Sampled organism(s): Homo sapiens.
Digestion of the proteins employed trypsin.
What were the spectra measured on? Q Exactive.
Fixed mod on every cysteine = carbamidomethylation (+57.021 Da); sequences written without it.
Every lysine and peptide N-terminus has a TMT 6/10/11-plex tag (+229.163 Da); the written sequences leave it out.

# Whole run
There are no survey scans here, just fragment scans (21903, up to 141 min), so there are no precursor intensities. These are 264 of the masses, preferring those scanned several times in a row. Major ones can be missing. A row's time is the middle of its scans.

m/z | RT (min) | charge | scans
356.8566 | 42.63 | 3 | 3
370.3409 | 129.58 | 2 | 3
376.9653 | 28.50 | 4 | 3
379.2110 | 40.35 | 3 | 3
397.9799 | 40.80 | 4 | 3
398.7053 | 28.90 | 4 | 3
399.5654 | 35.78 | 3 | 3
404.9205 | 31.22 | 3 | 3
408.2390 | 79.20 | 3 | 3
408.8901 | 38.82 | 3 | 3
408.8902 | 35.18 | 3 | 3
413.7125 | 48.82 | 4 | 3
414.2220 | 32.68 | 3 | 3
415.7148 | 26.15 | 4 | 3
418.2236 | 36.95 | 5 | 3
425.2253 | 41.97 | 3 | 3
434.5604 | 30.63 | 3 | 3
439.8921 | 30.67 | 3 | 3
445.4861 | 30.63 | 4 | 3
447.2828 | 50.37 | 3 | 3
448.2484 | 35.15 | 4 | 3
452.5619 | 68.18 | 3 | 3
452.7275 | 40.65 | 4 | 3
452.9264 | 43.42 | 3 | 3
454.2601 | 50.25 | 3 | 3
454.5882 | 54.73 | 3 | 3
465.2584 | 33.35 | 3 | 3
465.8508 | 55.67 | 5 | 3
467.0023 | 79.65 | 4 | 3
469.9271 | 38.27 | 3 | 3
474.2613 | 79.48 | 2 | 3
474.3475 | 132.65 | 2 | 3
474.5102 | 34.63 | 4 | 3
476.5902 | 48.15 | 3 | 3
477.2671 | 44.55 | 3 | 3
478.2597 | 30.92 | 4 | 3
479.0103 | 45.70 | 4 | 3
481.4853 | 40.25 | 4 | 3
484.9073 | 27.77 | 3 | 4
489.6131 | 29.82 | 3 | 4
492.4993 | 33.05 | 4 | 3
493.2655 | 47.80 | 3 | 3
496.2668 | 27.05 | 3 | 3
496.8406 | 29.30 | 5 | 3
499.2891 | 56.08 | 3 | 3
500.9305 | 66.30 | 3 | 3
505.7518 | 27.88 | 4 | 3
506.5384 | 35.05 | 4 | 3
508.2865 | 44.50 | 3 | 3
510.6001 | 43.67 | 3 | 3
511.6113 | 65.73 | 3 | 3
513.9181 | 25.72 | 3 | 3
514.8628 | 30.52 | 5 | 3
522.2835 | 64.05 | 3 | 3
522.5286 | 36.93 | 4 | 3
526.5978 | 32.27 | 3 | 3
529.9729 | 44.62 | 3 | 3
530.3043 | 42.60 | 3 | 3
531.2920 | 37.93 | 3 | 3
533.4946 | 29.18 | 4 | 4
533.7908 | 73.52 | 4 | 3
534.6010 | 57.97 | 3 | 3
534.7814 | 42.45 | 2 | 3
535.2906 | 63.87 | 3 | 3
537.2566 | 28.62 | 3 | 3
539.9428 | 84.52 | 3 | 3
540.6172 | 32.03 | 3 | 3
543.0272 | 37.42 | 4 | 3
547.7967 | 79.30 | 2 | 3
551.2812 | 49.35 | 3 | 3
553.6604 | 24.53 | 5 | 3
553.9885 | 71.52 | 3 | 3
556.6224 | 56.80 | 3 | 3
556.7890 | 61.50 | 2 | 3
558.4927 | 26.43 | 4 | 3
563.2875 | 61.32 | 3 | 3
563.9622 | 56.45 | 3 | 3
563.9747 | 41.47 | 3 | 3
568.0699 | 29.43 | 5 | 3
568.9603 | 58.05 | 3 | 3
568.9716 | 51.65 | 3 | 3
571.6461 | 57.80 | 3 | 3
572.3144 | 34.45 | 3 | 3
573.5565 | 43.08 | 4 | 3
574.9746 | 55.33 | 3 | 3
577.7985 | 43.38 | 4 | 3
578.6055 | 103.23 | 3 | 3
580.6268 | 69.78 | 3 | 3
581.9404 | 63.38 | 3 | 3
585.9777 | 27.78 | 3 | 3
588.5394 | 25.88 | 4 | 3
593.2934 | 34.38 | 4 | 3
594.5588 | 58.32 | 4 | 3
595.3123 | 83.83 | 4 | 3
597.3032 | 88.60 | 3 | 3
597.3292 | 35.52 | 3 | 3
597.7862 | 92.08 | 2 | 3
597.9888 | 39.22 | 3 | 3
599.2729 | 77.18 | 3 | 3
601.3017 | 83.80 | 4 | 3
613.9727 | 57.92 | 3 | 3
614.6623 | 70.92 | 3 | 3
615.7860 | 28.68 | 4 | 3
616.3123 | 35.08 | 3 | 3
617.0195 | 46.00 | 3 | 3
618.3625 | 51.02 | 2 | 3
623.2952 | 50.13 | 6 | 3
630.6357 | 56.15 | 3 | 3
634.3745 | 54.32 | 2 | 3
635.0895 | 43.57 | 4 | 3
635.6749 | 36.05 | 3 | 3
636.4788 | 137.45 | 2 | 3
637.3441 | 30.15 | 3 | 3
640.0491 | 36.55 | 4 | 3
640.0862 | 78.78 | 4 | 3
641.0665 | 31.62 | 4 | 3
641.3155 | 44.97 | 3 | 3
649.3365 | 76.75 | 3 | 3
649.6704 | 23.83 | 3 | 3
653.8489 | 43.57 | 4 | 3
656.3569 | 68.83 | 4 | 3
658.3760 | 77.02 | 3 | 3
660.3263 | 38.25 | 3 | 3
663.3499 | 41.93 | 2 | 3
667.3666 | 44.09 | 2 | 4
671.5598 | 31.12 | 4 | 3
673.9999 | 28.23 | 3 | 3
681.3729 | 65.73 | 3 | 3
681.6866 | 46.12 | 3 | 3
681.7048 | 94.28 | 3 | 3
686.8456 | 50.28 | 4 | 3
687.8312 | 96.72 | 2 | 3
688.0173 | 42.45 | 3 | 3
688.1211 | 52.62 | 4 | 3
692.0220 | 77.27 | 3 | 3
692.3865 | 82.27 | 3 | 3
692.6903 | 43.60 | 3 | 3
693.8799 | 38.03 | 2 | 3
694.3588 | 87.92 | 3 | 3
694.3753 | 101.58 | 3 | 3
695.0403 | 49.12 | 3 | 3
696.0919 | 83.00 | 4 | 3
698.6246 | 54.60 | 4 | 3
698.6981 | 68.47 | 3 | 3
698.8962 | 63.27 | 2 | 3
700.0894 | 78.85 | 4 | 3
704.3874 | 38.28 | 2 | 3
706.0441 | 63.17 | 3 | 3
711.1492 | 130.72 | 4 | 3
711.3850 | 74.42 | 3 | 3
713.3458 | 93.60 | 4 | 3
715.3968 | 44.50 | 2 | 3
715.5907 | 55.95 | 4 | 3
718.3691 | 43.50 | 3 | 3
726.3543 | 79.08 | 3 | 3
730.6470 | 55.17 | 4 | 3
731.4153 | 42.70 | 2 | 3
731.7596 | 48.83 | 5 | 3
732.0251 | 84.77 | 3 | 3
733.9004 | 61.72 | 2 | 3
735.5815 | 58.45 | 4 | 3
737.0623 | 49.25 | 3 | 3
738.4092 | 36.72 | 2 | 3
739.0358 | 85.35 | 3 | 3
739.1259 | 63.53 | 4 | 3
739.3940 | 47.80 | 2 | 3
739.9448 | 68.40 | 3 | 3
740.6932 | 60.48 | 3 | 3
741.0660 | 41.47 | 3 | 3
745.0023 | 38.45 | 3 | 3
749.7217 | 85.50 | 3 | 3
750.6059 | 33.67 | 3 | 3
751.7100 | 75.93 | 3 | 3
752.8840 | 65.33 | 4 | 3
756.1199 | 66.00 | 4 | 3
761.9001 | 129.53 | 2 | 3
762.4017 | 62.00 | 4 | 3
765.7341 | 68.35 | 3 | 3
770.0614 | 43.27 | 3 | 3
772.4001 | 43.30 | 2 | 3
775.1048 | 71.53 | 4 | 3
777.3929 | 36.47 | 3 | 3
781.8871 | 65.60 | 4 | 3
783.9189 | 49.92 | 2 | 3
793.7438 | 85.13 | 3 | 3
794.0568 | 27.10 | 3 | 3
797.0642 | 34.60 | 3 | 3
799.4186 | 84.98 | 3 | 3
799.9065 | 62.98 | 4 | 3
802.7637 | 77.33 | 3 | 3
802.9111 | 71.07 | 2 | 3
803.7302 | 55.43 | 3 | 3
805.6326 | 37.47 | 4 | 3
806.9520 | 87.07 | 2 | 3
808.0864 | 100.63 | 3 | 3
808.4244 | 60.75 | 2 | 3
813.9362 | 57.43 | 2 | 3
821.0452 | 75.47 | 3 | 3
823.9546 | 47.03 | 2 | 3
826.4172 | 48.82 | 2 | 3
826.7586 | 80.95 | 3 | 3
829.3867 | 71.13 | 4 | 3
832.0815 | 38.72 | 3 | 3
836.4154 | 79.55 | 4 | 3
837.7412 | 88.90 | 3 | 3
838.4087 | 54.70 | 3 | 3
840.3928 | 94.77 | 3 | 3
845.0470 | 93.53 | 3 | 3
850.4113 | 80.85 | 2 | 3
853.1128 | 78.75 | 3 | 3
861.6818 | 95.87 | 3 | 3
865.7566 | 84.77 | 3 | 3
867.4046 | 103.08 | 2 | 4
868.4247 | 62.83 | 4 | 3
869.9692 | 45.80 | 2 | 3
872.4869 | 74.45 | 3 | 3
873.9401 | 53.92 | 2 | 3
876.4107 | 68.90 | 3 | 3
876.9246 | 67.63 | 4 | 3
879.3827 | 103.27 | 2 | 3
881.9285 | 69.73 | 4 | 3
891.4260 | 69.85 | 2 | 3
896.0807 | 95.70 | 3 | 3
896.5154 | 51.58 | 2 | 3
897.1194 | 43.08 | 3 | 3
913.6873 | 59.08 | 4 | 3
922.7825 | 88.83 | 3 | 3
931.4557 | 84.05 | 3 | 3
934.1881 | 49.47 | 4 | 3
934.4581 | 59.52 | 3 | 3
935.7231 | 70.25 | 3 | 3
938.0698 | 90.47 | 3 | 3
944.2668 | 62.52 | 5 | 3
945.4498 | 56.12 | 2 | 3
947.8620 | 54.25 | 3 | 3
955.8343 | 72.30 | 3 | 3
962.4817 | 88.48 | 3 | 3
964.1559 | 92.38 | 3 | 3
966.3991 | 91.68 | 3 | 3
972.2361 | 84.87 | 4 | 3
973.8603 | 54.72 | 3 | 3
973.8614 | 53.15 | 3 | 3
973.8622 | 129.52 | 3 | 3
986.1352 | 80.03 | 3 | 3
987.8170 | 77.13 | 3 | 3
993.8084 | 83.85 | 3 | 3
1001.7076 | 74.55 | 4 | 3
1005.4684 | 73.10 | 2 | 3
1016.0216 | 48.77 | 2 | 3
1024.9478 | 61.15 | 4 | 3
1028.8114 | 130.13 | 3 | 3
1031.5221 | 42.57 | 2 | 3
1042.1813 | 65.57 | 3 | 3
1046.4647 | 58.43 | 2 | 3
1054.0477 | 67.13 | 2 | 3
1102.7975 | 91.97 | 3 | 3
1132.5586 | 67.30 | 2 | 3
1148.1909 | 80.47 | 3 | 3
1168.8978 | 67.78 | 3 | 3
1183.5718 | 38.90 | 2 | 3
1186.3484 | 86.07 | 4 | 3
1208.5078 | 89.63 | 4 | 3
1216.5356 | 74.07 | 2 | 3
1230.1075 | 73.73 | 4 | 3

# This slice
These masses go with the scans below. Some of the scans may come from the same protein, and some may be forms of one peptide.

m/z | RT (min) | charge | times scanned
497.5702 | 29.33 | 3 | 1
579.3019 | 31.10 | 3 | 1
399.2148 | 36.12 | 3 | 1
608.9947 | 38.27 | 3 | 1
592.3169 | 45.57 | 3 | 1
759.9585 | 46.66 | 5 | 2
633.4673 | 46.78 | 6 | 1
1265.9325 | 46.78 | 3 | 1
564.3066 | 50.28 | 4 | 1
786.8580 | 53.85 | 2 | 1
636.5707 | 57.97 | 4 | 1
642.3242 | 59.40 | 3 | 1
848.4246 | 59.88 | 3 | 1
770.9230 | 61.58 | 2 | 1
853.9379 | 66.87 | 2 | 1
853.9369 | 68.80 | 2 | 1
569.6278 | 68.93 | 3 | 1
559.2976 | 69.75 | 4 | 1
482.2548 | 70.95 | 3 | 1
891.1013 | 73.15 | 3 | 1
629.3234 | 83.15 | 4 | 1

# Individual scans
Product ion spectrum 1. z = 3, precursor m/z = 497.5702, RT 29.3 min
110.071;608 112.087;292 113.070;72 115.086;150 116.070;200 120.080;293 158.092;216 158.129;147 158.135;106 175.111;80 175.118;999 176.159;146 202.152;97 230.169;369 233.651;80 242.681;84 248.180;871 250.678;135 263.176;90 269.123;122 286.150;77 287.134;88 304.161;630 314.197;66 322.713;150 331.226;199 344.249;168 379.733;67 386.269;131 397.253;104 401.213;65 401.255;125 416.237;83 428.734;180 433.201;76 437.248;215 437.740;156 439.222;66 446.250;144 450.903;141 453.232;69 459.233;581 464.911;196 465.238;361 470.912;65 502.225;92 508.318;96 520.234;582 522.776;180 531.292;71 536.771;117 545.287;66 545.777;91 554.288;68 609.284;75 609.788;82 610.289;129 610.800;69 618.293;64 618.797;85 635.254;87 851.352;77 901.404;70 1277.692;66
Interpreted peaks: 112.087 is R-NH3 immonium, 120.080 is F immonium, 158.092 is y1-NH3+, 175.118 is y1+, 230.169 is intact tag, 263.176 is b2-NH3++, 286.150 is y2-H2O+, 287.134 is y2-NH3+, 304.161 is y2+, 379.733 is b4-H3PO4++, 386.269 is b1+, 433.201 is y3+, 437.248 is b5-H3PO4++, 464.911 is precursor-H3PO4+++, 502.225 is y4-H2O+, 520.234 is y4+, 545.287 is b7-H3PO4++, 635.254 is y5+, 851.352 is y7-H3PO4+
Match: RRFS(+79.97)DSEER
Assignment confidence: 99%
Could also be: nothing close
Source protein: NEDD4-binding protein 1 (N4BP1, O75113)

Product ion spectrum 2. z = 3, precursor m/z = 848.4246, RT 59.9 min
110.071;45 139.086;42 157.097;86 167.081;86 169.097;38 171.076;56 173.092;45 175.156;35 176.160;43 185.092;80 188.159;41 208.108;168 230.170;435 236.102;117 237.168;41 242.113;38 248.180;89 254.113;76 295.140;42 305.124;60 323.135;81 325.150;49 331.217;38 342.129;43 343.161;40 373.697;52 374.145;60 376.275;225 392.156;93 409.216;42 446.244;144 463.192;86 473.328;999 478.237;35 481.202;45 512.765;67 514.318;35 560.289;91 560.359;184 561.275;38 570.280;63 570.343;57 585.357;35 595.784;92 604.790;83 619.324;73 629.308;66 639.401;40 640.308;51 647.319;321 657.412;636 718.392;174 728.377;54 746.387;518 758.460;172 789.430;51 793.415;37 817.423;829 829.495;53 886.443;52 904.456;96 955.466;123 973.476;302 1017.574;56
Interpreted peaks: 157.097 is int PS-CO, 167.081 is int PS-H2O, 173.092 is int TA, 185.092 is int PS, 230.170 is intact tag, 237.168 is y2++, 331.217 is b1+, 343.161 is int PSSA, 376.275 is y1+, 446.244 is b2+, 473.328 is y2+, 560.289 is b3+, 560.359 is y3+, 619.324 is a4+, 629.308 is b4-H2O+, 639.401 is y4-H2O+, 647.319 is b4+, 657.412 is y4+, 718.392 is a5+, 728.377 is b5-H2O+, 746.387 is b5+, 758.460 is y5+, 789.430 is a6+, 817.423 is b6+, 829.495 is y6+, 886.443 is b7-H2O+, 904.456 is b7+, 973.476 is b8-H3PO4+, 1017.574 is y8+
Match: TDNSVASS(+79.97)PSSAISTATPSPK
Assignment confidence: 98%
Could also be: nothing close
Source protein: Lysine-specific demethylase 6A (KDM6A, O15550)

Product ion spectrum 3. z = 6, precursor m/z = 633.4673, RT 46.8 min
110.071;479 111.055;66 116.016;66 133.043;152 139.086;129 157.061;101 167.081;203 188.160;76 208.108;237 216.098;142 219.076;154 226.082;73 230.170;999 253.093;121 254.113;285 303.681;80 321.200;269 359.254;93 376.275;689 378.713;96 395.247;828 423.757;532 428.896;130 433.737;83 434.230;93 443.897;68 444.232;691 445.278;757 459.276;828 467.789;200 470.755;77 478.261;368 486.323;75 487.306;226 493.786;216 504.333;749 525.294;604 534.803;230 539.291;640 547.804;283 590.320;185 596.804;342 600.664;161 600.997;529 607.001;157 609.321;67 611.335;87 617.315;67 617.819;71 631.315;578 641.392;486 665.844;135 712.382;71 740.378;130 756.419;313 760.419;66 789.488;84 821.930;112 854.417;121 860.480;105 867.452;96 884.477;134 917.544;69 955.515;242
Interpreted peaks: 110.071 is H immonium, 133.043 is C(cam) immonium, 216.098 is int SQ, 230.170 is intact tag, 253.093 is int DH, 321.200 is y3++, 376.275 is y1+, 378.713 is y4++, 395.247 is b3++, 423.757 is b4++, 433.737 is y5-H2O++, 434.230 is y5-NH3++, 459.276 is b5++, 478.261 is y6++, 486.323 is y2-H2O+, 487.306 is y2-NH3+, 504.333 is y2+, 534.803 is y7++, 539.291 is b6++, 590.320 is y8-NH3++, 596.804 is b7++, 631.315 is b8-H3PO4++, 641.392 is y3+, 756.419 is y4+, 789.488 is b3+, 867.452 is y5-NH3+, 884.477 is y5+, 917.544 is b5+, 955.515 is y6+
Match: KSDGACDS(+79.97)PSS(+79.97)DKENSSQIAQDHQK
Assignment confidence: 35%
Could also be: KSDGACDS(+79.97)PS(+79.97)SDKENSSQIAQDHQK (confidence 25%); KSDGACDS(+79.97)PSSDKENS(+79.97)SQIAQDHQK (confidence 20%); KSDGACDS(+79.97)PSSDKENSS(+79.97)QIAQDHQK (confidence 15%)
The peaks do not settle the modification site.
Source protein: Tyrosine-protein kinase BAZ1B (BAZ1B, Q9UIG0)

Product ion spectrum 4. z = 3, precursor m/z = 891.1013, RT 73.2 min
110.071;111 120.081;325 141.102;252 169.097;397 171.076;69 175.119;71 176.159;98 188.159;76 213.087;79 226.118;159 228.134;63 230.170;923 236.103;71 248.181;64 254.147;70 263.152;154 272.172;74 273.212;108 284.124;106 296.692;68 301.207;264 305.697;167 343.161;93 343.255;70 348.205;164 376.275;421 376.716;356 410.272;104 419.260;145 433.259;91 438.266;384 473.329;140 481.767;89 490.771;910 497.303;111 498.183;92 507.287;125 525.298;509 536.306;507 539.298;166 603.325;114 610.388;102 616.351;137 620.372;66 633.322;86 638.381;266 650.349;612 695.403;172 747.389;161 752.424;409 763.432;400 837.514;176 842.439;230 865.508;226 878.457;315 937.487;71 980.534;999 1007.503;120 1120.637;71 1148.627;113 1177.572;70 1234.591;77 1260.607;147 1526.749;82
Interpreted peaks: 110.071 is H immonium, 120.081 is F immonium, 141.102 is int PA-CO, 169.097 is int PA, 213.087 is int DP, 228.134 is int LN, 230.170 is intact tag, 254.147 is b3-H2O++, 263.152 is b3++, 273.212 is a1+, 284.124 is int DPA, 301.207 is b1+, 343.161 is int DLN, 348.205 is b5++, 376.275 is y1+, 376.716 is b6++, 410.272 is a2+, 433.259 is b7++, 438.266 is b2+, 481.767 is b8-H2O++, 490.771 is b8++, 497.303 is a3+, 507.287 is b3-H2O+, 525.298 is b3+, 536.306 is y2+, 539.298 is b9++, 610.388 is a4+, 620.372 is b4-H2O+, 633.322 is y3-NH3+, 638.381 is b4+, 650.349 is y3+, 695.403 is b5+, 752.424 is b6+, 763.432 is y4+, 837.514 is a7+, 865.508 is b7+, 878.457 is y5+, 980.534 is b8+, 1007.503 is y6+, 1120.637 is a10+, 1148.627 is b10+, 1177.572 is y8-H3PO4+
Match: AHSLGGLDPAFTS(+79.97)TEDLNCK
Assignment confidence: 45%
Could also be: AHSLGGLDPAFTST(+79.97)EDLNCK (confidence 35%); AHSLGGLDPAFT(+79.97)STEDLNCK (confidence 20%)
The peaks do not settle the modification site.
Source protein: Signal-induced proliferation-associated 1-like protein 3 (SIPA1L3, O60292)

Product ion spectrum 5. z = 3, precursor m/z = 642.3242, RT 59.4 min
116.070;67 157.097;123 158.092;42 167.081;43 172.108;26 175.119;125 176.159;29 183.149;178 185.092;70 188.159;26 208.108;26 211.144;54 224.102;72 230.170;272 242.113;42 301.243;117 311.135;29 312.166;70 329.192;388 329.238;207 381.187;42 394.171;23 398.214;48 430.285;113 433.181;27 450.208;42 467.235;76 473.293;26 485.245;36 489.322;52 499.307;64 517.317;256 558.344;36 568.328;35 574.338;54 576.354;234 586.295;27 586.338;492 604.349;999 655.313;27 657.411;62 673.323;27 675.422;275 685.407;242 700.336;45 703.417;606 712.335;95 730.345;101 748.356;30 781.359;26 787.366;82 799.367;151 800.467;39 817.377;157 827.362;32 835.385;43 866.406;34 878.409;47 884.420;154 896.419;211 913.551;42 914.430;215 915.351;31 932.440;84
Interpreted peaks: 157.097 is int PS-CO, 158.092 is y1-NH3+, 167.081 is int PS-H2O, 175.119 is y1+, 183.149 is int PL-CO, 185.092 is int PS, 211.144 is int PL, 224.102 is int PSG-H2O, 230.170 is intact tag, 242.113 is int PSG, 301.243 is a1+, 312.166 is y3-NH3+, 329.192 is y3+, 329.238 is b1+, 398.214 is y4-H3PO4+, 430.285 is b2+, 485.245 is y5-H3PO4+, 489.322 is a3+, 499.307 is b3-H2O+, 517.317 is b3+, 576.354 is a4+, 586.295 is y6-H3PO4+, 586.338 is b4-H2O+, 604.349 is b4+, 673.323 is y7-H3PO4+, 675.422 is a5+, 685.407 is b5-H2O+, 703.417 is b5+, 730.345 is y8-H3PO4+, 800.467 is b6+, 817.377 is y9-H3PO4+, 913.551 is b7+, 914.430 is y10-H3PO4+, 915.351 is y9+
Match: VTSSVPLPSGSTSS(+79.97)PGR
Assignment confidence: 95%
Could also be: nothing close
Source protein: Sorting nexin-17 (SNX17, Q15036)

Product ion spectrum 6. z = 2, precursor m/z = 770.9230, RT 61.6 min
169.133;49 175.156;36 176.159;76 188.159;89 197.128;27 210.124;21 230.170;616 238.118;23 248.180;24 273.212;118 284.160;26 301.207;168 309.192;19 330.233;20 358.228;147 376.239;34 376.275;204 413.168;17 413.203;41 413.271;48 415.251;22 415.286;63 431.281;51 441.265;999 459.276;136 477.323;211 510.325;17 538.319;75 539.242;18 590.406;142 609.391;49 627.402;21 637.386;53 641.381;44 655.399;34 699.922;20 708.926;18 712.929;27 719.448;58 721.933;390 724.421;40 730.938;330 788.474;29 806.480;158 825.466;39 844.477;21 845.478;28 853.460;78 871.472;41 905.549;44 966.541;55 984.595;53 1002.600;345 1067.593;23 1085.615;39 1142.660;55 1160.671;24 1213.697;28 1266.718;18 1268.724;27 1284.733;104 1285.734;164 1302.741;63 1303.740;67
Interpreted peaks: 169.133 is int PV-CO, 197.128 is int PV, 230.170 is intact tag, 273.212 is a1+, 284.160 is int PVS, 301.207 is b1+, 330.233 is a2+, 358.228 is b2+, 376.275 is y1+, 413.203 is int PVSE, 441.265 is b3-H3PO4+, 477.323 is y2+, 538.319 is b4-H3PO4+, 539.242 is b3+, 590.406 is y3+, 637.386 is b5-H3PO4+, 719.448 is y4+, 721.933 is precursor-H3PO4++, 724.421 is b6-H3PO4+, 788.474 is y5-H2O+, 806.480 is y5+, 853.460 is b7-H3PO4+, 905.549 is y6+, 966.541 is b8-H3PO4+, 984.595 is y7-H2O+, 1002.600 is y7+, 1067.593 is b9-H3PO4+, 1142.660 is y9-H3PO4+
Match: AGT(+79.97)PVSELTK
Assignment confidence: 99%
Could also be: nothing close
Source protein: NEDD4-binding protein 1 (N4BP1, O75113)

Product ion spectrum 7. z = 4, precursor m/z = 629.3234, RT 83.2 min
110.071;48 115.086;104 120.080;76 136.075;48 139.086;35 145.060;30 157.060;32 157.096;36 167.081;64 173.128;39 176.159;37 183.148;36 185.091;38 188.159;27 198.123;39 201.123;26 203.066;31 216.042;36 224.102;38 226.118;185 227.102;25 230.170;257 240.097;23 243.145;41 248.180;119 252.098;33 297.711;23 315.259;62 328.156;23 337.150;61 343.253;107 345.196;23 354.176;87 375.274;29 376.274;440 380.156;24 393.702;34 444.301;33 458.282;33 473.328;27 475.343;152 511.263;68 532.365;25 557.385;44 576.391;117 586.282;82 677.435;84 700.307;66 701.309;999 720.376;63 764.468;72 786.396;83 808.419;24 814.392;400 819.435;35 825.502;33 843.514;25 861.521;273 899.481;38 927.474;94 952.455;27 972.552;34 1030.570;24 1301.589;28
Interpreted peaks: 136.075 is Y immonium, 157.096 is int PS-CO, 167.081 is int PS-H2O, 173.128 is int LS-CO, 185.091 is int PS, 198.123 is int PQ-CO, 201.123 is int LS, 203.066 is int SD, 216.042 is Y(ph) immonium, 226.118 is int PQ, 230.170 is intact tag, 315.259 is a1+, 343.253 is b1+, 354.176 is int PQQ, 376.274 is y1+, 475.343 is y2+, 576.391 is y3+, 586.282 is b2+, 677.435 is y4+, 701.309 is b3+, 764.468 is y5+, 786.396 is a4+, 814.392 is b4+, 843.514 is y6-H2O+, 861.521 is y6+, 899.481 is a5+, 927.474 is b5+, 972.552 is y7-NH3+
Match: IY(+79.97)DILSDNGPQQPSTTVK
Assignment confidence: 90%
Could also be: nothing close
Source protein: Erbin (ERBIN, Q96RT1)

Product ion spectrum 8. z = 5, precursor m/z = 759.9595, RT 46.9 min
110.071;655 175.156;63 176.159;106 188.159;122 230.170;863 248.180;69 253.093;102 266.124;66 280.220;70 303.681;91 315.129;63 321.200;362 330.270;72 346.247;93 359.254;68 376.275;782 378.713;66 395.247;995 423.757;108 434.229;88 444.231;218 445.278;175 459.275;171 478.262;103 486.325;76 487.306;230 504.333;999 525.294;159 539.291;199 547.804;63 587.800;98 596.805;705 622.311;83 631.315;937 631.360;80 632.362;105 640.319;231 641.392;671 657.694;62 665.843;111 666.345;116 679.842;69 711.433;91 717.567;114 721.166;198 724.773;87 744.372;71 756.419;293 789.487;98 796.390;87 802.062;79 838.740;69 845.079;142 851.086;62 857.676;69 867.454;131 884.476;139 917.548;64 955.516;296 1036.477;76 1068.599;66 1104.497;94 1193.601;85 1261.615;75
Interpreted peaks: 110.071 is H immonium, 230.170 is intact tag, 253.093 is int DH, 266.124 is int HQ, 315.129 is int AQD, 321.200 is y3++, 376.275 is y1+, 378.713 is y4++, 395.247 is b3++, 423.757 is b4++, 434.229 is y5-NH3++, 459.275 is b5++, 478.262 is y6++, 486.325 is y2-H2O+, 487.306 is y2-NH3+, 504.333 is y2+, 539.291 is b6++, 587.800 is b7-H2O++, 596.805 is b7++, 631.315 is b8-H3PO4++, 641.392 is y3+, 657.694 is y13+++, 679.842 is b9-H3PO4++, 756.419 is y4+, 789.487 is b3+, 867.454 is y5-NH3+, 884.476 is y5+, 917.548 is b5+, 955.516 is y6+, 1068.599 is y7+, 1261.615 is b8-H3PO4+
Match: KSDGACDS(+79.97)PSS(+79.97)DKENSSQIAQDHQK
Assignment confidence: 30%
Could also be: KSDGACDS(+79.97)PSSDKENS(+79.97)SQIAQDHQK (confidence 20%); KSDGACDS(+79.97)PSSDKENSS(+79.97)QIAQDHQK (confidence 20%); KSDGACDS(+79.97)PS(+79.97)SDKENSSQIAQDHQK (confidence 20%)
The peaks do not settle the modification site.
Source protein: Tyrosine-protein kinase BAZ1B (BAZ1B, Q9UIG0)

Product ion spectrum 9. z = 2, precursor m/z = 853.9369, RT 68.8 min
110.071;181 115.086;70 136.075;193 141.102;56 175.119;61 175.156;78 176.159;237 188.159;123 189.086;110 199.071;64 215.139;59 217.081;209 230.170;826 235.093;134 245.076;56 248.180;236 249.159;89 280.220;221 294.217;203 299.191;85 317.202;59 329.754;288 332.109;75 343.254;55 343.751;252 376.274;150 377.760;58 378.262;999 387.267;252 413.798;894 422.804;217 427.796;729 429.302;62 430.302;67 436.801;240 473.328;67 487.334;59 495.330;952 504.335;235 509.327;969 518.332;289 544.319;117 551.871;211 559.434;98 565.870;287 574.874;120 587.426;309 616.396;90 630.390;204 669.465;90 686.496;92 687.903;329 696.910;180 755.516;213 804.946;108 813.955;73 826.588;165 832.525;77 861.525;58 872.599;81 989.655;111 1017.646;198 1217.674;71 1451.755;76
Interpreted peaks: 136.075 is Y immonium, 217.081 is y2-H2O+, 230.170 is intact tag, 235.093 is y2+, 332.109 is y3-H2O+, 509.327 is b5-H3PO4++, 559.434 is a1+, 565.870 is b6-H3PO4++, 587.426 is b1+, 630.390 is b7-H3PO4++, 669.465 is b2-NH3+, 686.496 is b2+, 687.903 is b8-H3PO4++, 755.516 is b3-H3PO4+, 804.946 is precursor-H3PO4++, 1017.646 is b5-H3PO4+
Match: KVS(+79.97)VYLEDTD
Assignment confidence: 98%
Could also be: nothing close
Source protein: Myelin protein zero-like protein 2 (MPZL2, O60487)

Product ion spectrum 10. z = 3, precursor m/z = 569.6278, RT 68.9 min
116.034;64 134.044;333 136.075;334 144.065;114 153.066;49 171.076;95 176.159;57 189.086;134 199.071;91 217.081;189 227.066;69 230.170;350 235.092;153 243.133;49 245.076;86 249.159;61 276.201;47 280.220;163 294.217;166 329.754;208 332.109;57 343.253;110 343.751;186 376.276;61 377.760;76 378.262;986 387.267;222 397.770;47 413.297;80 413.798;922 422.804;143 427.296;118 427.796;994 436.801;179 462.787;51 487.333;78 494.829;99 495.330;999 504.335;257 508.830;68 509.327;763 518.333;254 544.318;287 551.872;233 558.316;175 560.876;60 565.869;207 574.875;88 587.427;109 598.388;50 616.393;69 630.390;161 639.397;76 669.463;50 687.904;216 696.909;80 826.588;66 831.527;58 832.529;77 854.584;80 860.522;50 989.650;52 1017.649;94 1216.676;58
Interpreted peaks: 116.034 is y1-H2O+, 134.044 is y1+, 136.075 is Y immonium, 217.081 is y2-H2O+, 227.066 is int ED-H2O, 230.170 is intact tag, 235.092 is y2+, 243.133 is int LE, 245.076 is int ED, 294.217 is b1++, 332.109 is y3-H2O+, 343.751 is b2++, 378.262 is b3-H3PO4++, 427.796 is b4-H3PO4++, 509.327 is b5-H3PO4++, 558.316 is b5++, 565.869 is b6-H3PO4++, 587.427 is b1+, 630.390 is b7-H3PO4++, 669.463 is b2-NH3+, 687.904 is b8-H3PO4++, 854.584 is b4-H3PO4+, 1017.649 is b5-H3PO4+
Match: KVS(+79.97)VYLEDTD
Assignment confidence: 99%
Could also be: nothing close
Source protein: Myelin protein zero-like protein 2 (MPZL2, O60487)

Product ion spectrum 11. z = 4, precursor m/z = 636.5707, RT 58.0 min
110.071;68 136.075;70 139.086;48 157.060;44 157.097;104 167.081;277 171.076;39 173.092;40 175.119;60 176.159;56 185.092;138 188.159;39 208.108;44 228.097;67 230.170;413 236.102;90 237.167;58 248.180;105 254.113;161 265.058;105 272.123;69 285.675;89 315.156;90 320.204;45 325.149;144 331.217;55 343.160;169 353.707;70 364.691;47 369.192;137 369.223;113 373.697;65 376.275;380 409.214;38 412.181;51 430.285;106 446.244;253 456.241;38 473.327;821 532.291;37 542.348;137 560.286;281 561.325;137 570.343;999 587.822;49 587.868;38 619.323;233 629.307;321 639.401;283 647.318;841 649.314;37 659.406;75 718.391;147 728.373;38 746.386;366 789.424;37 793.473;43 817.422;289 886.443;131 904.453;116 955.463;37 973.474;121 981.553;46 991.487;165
Same neutral mass as scan 2, at another charge, but 2 min earlier. A modification may sit on another residue here, which would move the fragments between the two sites. Shared peaks include that scan's b3+, b4+, b5+, b6+, b7+, y1+, y2+ and y2++.
Interpreted peaks: 157.097 is int SP-CO, 167.081 is int SP-H2O, 173.092 is int TA, 185.092 is int SP, 230.170 is intact tag, 237.167 is y2++, 254.113 is int SSP-H2O, 265.058 is int PS(+79.97), 272.123 is int SSP, 320.204 is y4-H3PO4++, 331.217 is b1+, 343.160 is int ASSP, 369.192 is y4++, 376.275 is y1+, 446.244 is b2+, 456.241 is int PSSAI, 473.327 is y2+, 532.291 is a3+, 542.348 is y3-H3PO4+, 560.286 is b3+, 619.323 is a4+, 629.307 is b4-H2O+, 639.401 is y4-H3PO4+, 647.318 is b4+, 718.391 is a5+, 746.386 is b5+, 789.424 is a6+, 817.422 is b6+, 886.443 is b7-H2O+, 904.453 is b7+, 973.474 is b8-H2O+, 991.487 is b8+
Match: TDNSVASSPSSAISTATPS(+79.97)PK
Assignment confidence: 99%
Could also be: nothing close
Source protein: Lysine-specific demethylase 6A (KDM6A, O15550)

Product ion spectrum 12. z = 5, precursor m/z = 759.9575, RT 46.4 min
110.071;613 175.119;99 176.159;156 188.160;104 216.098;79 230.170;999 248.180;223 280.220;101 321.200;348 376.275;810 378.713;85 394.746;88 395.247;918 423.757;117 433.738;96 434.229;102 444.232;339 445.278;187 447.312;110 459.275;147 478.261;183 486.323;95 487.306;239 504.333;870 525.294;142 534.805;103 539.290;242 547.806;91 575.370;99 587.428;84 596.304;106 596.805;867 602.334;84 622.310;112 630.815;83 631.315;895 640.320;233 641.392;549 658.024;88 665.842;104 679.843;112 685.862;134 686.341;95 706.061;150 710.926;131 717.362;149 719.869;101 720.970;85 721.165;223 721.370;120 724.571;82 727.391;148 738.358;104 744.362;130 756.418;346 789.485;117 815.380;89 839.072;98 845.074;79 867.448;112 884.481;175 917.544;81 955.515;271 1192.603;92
Interpreted peaks: 110.071 is H immonium, 216.098 is int SQ, 230.170 is intact tag, 321.200 is y3++, 376.275 is y1+, 378.713 is y4++, 395.247 is b3++, 423.757 is b4++, 433.738 is y5-H2O++, 434.229 is y5-NH3++, 459.275 is b5++, 478.261 is y6++, 486.323 is y2-H2O+, 487.306 is y2-NH3+, 504.333 is y2+, 534.805 is y7++, 539.290 is b6++, 587.428 is b1+, 596.805 is b7++, 602.334 is int DKE, 631.315 is b8-H3PO4++, 641.392 is y3+, 679.843 is b9-H3PO4++, 685.862 is y10++, 756.418 is y4+, 789.485 is b3+, 867.448 is y5-NH3+, 884.481 is y5+, 917.544 is b5+, 955.515 is y6+, 1192.603 is b7+
Match: KSDGACDS(+79.97)PSS(+79.97)DKENSSQIAQDHQK
Assignment confidence: 40%
Could also be: KSDGACDS(+79.97)PS(+79.97)SDKENSSQIAQDHQK (confidence 25%); KSDGACDS(+79.97)PSSDKENS(+79.97)SQIAQDHQK (confidence 15%); KSDGACDS(+79.97)PSSDKENSS(+79.97)QIAQDHQK (confidence 15%)
The peaks do not settle the modification site.
Source protein: Tyrosine-protein kinase BAZ1B (BAZ1B, Q9UIG0)

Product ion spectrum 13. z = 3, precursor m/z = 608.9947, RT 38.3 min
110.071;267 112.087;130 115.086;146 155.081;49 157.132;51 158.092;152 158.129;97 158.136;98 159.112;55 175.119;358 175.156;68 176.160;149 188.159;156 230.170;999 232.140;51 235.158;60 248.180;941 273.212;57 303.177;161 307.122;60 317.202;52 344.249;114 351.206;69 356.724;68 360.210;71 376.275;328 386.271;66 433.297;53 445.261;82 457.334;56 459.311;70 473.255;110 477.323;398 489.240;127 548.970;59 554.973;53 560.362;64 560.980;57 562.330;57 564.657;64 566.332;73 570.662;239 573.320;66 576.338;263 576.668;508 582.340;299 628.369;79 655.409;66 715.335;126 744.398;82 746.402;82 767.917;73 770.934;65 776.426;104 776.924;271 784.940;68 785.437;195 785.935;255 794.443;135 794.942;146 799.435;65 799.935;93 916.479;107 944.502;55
Interpreted peaks: 112.087 is R-NH3 immonium, 158.092 is y1-NH3+, 175.119 is y1+, 230.170 is intact tag, 232.140 is y2+, 303.177 is y3+, 489.240 is y5+, 576.338 is precursor-H3PO4+++, 576.668 is precursor-H3PO4+++ 13C, 655.409 is b4-H3PO4+, 715.335 is y7+
Match: LRSS(+79.97)KPEGEAGR
Assignment confidence: 50%
Could also be: LRS(+79.97)SKPEGEAGR (confidence 40%)
The peaks do not settle the modification site.
Source protein: Signal-induced proliferation-associated 1-like protein 3 (SIPA1L3, O60292)

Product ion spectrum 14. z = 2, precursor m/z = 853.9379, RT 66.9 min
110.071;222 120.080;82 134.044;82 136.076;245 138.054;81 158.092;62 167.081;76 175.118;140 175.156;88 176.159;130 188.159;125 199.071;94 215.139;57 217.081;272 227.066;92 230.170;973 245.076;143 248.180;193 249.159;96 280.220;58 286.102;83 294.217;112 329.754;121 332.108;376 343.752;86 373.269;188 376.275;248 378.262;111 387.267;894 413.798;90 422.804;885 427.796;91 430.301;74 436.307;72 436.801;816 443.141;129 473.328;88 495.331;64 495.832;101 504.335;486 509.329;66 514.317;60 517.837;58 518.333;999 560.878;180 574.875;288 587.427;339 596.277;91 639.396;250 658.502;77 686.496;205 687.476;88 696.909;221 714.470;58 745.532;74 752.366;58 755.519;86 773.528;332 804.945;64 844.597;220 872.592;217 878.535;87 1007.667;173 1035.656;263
Interpreted peaks: 134.044 is y1+, 136.076 is Y immonium, 217.081 is y2-H3PO4+, 230.170 is intact tag, 332.108 is y3-H3PO4+, 509.329 is b5-H2O++, 518.333 is b5++, 574.875 is b6++, 587.427 is b1+, 639.396 is b7++, 658.502 is a2+, 686.496 is b2+, 696.909 is b8++, 745.532 is a3+, 755.519 is b3-H2O+, 773.528 is b3+, 804.945 is precursor-H3PO4++, 844.597 is a4+, 872.592 is b4+, 1007.667 is a5+, 1035.656 is b5+
Match: KVSVYLEDT(+79.97)D
Assignment confidence: 99%
Could also be: nothing close
Source protein: Myelin protein zero-like protein 2 (MPZL2, O60487)

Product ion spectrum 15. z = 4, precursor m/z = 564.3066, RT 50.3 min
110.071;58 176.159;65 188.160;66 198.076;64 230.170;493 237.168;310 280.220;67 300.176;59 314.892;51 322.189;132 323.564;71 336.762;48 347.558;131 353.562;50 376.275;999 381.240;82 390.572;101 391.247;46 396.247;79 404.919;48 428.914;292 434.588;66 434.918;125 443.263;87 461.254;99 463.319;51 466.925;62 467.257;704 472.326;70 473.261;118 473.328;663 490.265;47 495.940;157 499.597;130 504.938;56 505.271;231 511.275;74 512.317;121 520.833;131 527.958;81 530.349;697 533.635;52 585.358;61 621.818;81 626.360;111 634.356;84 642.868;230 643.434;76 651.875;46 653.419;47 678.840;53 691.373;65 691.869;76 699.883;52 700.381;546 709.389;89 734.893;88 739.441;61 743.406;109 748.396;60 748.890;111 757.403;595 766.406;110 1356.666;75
Interpreted peaks: 230.170 is intact tag, 237.168 is y2++, 376.275 is y1+, 463.319 is b4-H3PO4++, 473.328 is y2+, 520.833 is b5-H3PO4++, 530.349 is y3+, 585.358 is b6-H3PO4++, 642.868 is b7-H3PO4++, 643.434 is y4+, 700.381 is b8-H3PO4++, 757.403 is b9-H3PO4++
Match: KLS(+79.97)RDEDDNLGPK
Assignment confidence: 99%
Could also be: nothing close
Source protein: Fibroblast growth factor receptor substrate 2 (FRS2, Q8WU20)

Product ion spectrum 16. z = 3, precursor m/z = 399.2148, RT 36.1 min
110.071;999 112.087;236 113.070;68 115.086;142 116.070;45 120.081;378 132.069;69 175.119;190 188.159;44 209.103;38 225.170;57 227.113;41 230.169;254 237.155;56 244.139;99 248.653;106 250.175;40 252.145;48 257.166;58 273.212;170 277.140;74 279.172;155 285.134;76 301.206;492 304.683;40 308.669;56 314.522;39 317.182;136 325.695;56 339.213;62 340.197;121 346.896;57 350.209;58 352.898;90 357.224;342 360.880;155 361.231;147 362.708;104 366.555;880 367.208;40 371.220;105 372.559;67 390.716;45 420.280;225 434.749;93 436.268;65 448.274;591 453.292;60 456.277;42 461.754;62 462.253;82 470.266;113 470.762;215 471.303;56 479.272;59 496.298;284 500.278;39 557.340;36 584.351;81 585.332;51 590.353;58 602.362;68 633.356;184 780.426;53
Interpreted peaks: 110.071 is H immonium, 112.087 is R-NH3 immonium, 120.081 is F immonium, 175.119 is y1+, 230.169 is intact tag, 244.139 is y2-H3PO4+, 257.166 is y4-H3PO4++, 273.212 is a1+, 285.134 is int FH, 301.206 is b1+, 325.695 is y5-H3PO4++, 357.224 is y3-H3PO4+, 362.708 is b4-NH3++, 366.555 is precursor-H3PO4+++, 371.220 is b4++, 420.280 is a2+, 448.274 is b2+, 557.340 is a3+, 585.332 is b3+
Match: AFHRLS(+79.97)R
Assignment confidence: 99%
Could also be: nothing close
Source protein: Signal-induced proliferation-associated 1-like protein 3 (SIPA1L3, O60292)

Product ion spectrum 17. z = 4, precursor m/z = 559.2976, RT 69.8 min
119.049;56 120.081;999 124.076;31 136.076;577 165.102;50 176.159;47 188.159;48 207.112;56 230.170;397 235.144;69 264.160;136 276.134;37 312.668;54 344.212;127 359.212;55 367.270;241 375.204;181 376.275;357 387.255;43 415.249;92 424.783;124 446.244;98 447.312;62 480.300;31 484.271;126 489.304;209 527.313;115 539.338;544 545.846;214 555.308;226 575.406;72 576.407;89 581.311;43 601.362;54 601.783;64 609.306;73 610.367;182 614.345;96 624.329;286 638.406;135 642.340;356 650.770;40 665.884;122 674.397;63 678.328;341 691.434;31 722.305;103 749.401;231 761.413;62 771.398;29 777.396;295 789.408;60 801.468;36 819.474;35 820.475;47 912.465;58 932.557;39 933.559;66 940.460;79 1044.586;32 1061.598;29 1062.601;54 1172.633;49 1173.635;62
Interpreted peaks: 120.081 is F immonium, 230.170 is intact tag, 276.134 is int FQ, 344.212 is b1+, 367.270 is y2++, 376.275 is y1+, 387.255 is a2+, 415.249 is b2+, 424.783 is y3++, 480.300 is y4-H2O++, 484.271 is b3-H3PO4+, 489.304 is y4++, 545.846 is y5++, 555.308 is b4-H3PO4+, 601.362 is y6-H2O++, 610.367 is y6++, 642.340 is b5-H3PO4+, 665.884 is y7-NH3++, 674.397 is y7++, 722.305 is b5-H2O+, 789.408 is b6-H3PO4+
Match: NAS(+79.97)ASFQELEDKK
Assignment confidence: 98%
Could also be: nothing close
Source protein: DnaJ homolog subfamily C member 2 (DNAJC2, Q99543)

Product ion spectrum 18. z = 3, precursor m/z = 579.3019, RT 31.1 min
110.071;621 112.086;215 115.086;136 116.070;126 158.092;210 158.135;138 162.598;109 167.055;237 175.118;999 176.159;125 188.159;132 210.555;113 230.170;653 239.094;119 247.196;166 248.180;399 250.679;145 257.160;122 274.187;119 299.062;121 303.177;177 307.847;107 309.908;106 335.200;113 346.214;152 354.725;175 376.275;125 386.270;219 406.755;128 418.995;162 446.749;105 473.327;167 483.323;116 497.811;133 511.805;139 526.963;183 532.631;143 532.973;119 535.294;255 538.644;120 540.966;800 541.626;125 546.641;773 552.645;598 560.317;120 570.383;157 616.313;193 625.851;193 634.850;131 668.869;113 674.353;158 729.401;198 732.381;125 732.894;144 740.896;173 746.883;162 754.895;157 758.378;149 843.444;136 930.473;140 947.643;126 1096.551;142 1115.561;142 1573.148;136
Interpreted peaks: 112.086 is R-NH3 immonium, 158.092 is y1-NH3+, 175.118 is y1+, 230.170 is intact tag, 257.160 is y2-NH3+, 274.187 is y2+, 354.725 is b4-H3PO4++, 386.270 is b1+, 511.805 is b7-H3PO4++, 546.641 is precursor-H3PO4+++, 616.313 is y5+, 625.851 is b9-H3PO4++, 729.401 is y6+, 843.444 is y7+, 930.473 is y8+, 1096.551 is y10-H3PO4+
Match: RRPS(+79.97)SNLNNNVR
Assignment confidence: 98%
Could also be: nothing close
Source protein: G patch domain-containing protein 2 (GPATCH2, Q9NW75)

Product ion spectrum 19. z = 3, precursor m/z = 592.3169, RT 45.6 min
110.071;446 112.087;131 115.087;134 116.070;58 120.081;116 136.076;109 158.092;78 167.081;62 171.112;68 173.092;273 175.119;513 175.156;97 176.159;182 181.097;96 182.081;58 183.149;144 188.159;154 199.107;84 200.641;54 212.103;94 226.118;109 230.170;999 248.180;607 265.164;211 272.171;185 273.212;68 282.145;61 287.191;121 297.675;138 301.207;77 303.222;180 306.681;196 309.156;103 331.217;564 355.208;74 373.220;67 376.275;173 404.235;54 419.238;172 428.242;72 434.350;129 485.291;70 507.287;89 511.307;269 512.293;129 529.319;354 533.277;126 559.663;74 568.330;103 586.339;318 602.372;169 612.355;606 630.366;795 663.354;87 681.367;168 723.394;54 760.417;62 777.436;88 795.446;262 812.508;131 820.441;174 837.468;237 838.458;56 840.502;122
Interpreted peaks: 112.087 is R-NH3 immonium, 158.092 is y1-NH3+, 175.119 is y1+, 230.170 is intact tag, 265.164 is y4++, 306.681 is y5-H2O++, 331.217 is y2+, 355.208 is int PTR, 419.238 is y7-H2O++, 428.242 is y7++, 511.307 is b3-H3PO4+, 512.293 is y4-NH3+, 529.319 is y4+, 559.663 is precursor-H3PO4+++, 612.355 is b4-H3PO4+, 630.366 is y5+, 681.367 is int PQTPTR, 837.468 is y7-H2O+, 838.458 is y7-NH3+
Match: T(+79.97)PTTPLPQTPTRR
Assignment confidence: 50%
Could also be: TPTTPLPQT(+79.97)PTRR (confidence 35%); TPT(+79.97)TPLPQTPTRR (confidence 10%)
The peaks do not settle the modification site.
Source protein: Fibroblast growth factor receptor substrate 2 (FRS2, Q8WU20)

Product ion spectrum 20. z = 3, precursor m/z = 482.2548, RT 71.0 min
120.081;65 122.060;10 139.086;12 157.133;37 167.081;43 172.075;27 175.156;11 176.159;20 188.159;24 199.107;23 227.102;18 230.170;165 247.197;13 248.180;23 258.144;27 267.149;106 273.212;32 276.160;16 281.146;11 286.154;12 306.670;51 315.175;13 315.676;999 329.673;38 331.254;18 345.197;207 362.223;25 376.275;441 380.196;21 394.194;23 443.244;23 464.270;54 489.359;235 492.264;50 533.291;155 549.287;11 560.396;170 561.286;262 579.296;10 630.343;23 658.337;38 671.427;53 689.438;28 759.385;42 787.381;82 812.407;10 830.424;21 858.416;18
Interpreted peaks: 120.081 is F immonium, 199.107 is int PE-CO, 227.102 is int PE, 230.170 is intact tag, 345.197 is b1+, 376.275 is y1+, 464.270 is a2+, 489.359 is y2+, 492.264 is b2+, 560.396 is y3+, 561.286 is b3-H3PO4+, 658.337 is b4-H3PO4+, 671.427 is y4-H2O+, 689.438 is y4+, 787.381 is b5-H3PO4+, 858.416 is b6-H3PO4+
Match: DFS(+79.97)PEALK
Assignment confidence: 99%
Could also be: nothing close
Source protein: Eukaryotic translation initiation factor 3 subunit H (EIF3H, O15372)

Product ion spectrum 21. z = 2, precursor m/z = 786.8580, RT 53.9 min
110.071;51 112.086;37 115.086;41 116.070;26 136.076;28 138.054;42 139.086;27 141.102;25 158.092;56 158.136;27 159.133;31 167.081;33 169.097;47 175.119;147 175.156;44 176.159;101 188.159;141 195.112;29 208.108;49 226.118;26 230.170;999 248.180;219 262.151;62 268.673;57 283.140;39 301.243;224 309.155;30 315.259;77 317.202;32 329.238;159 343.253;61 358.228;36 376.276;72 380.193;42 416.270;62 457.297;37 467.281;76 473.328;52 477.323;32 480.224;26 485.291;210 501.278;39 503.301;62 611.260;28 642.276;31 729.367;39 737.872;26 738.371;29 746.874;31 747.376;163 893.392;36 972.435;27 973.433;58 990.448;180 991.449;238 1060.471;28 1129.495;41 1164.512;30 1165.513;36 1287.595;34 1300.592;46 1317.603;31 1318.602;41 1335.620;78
Interpreted peaks: 112.086 is R-NH3 immonium, 158.092 is y1-NH3+, 175.119 is y1+, 230.170 is intact tag, 262.151 is y2+, 283.140 is int PNA, 301.243 is a1+, 309.155 is int PPN, 329.238 is b1+, 380.193 is int PPNA, 416.270 is b2+, 480.224 is y4+, 485.291 is b3-H3PO4+, 611.260 is y5+, 642.276 is int PPNAMM, 737.872 is precursor-H3PO4++, 738.371 is precursor-H3PO4++ 13C, 893.392 is y8+, 972.435 is y9-H2O+, 990.448 is y9+
Match: VSS(+79.97)PPNAMMSSR
Assignment confidence: 99%
Could also be: nothing close
Source protein: Nuclear receptor coactivator 3 (NCOA3, Q9Y6Q9)

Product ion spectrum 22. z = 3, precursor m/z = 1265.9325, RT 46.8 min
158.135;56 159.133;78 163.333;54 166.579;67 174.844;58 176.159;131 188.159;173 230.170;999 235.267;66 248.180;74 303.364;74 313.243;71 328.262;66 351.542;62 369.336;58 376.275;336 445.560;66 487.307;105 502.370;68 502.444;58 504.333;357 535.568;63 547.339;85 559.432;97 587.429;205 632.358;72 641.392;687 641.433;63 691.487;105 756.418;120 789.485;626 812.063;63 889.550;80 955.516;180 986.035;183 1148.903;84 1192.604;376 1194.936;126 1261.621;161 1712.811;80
Interpreted peaks: 230.170 is intact tag, 376.275 is y1+, 487.307 is y2-NH3+, 504.333 is y2+, 559.432 is a1+, 587.429 is b1+, 641.392 is y3+, 756.418 is y4+, 789.485 is b3+, 955.516 is y6+, 986.035 is y13++, 1192.604 is b7+, 1261.621 is b8-H3PO4+
Match: KSDGACDS(+79.97)PS(+79.97)SDKENSSQIAQDHQK
Assignment confidence: 45%
Could also be: KSDGACDS(+79.97)PSS(+79.97)DKENSSQIAQDHQK (confidence 30%)
The peaks do not settle the modification site.
Source protein: Tyrosine-protein kinase BAZ1B (BAZ1B, Q9UIG0), if the peptide is right

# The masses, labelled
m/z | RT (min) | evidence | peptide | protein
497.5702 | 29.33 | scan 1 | RRFS(+79.97)DSEER | N4BP1
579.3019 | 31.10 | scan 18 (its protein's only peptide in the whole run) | RRPS(+79.97)SNLNNNVR | GPATCH2 (rests on one peptide)
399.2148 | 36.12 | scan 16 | AFHRLS(+79.97)R | SIPA1L3
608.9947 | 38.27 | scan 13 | LRSS(+79.97)KPEGEAGR (site uncertain) | SIPA1L3
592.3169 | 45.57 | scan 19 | T(+79.97)PTTPLPQTPTRR (site uncertain) | FRS2
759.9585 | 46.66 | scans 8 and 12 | KSDGACDS(+79.97)PSS(+79.97)DKENSSQIAQDHQK (site uncertain) | BAZ1B
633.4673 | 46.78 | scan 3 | KSDGACDS(+79.97)PSS(+79.97)DKENSSQIAQDHQK (site uncertain) | BAZ1B
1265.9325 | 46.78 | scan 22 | KSDGACDS(+79.97)PS(+79.97)SDKENSSQIAQDHQK (only a guess) | BAZ1B, if the peptide is right
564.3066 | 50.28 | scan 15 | KLS(+79.97)RDEDDNLGPK | FRS2
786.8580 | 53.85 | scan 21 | VSS(+79.97)PPNAMMSSR | NCOA3
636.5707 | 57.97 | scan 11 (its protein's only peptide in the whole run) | TDNSVASSPSSAISTATPS(+79.97)PK | KDM6A (rests on one peptide)
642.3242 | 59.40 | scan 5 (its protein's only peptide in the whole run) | VTSSVPLPSGSTSS(+79.97)PGR | SNX17 (rests on one peptide)
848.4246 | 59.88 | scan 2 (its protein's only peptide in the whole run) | TDNSVASS(+79.97)PSSAISTATPSPK | KDM6A (rests on one peptide)
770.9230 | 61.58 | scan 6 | AGT(+79.97)PVSELTK | N4BP1
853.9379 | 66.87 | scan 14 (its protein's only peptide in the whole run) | KVSVYLEDT(+79.97)D | MPZL2 (rests on one peptide)
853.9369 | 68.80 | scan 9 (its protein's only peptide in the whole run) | KVS(+79.97)VYLEDTD | MPZL2 (rests on one peptide)
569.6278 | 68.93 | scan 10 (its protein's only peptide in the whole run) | KVS(+79.97)VYLEDTD | MPZL2 (rests on one peptide)
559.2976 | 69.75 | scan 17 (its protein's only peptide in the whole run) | NAS(+79.97)ASFQELEDKK | DNAJC2 (rests on one peptide)
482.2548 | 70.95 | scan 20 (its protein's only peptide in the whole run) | DFS(+79.97)PEALK | EIF3H (rests on one peptide)
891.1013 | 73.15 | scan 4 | AHSLGGLDPAFTS(+79.97)TEDLNCK (site uncertain) | SIPA1L3
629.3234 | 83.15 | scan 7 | IY(+79.97)DILSDNGPQQPSTTVK | ERBIN

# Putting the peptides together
- Scans 1 and 6: 2 peptides of NEDD4-binding protein 1 (N4BP1, O75113). These scans cover residues 240-249 and 285-293 of its 896 residues.
- Scans 4, 13 and 16: 3 peptides of Signal-induced proliferation-associated 1-like protein 3 (SIPA1L3, O60292). These scans cover residues 137-143, 305-316 and 389-408 of its 1781 residues.
- Scans 15 and 19: 2 peptides of Fibroblast growth factor receptor substrate 2 (FRS2, Q8WU20). These scans cover residues 363-375 and 455-467 of its 508 residues.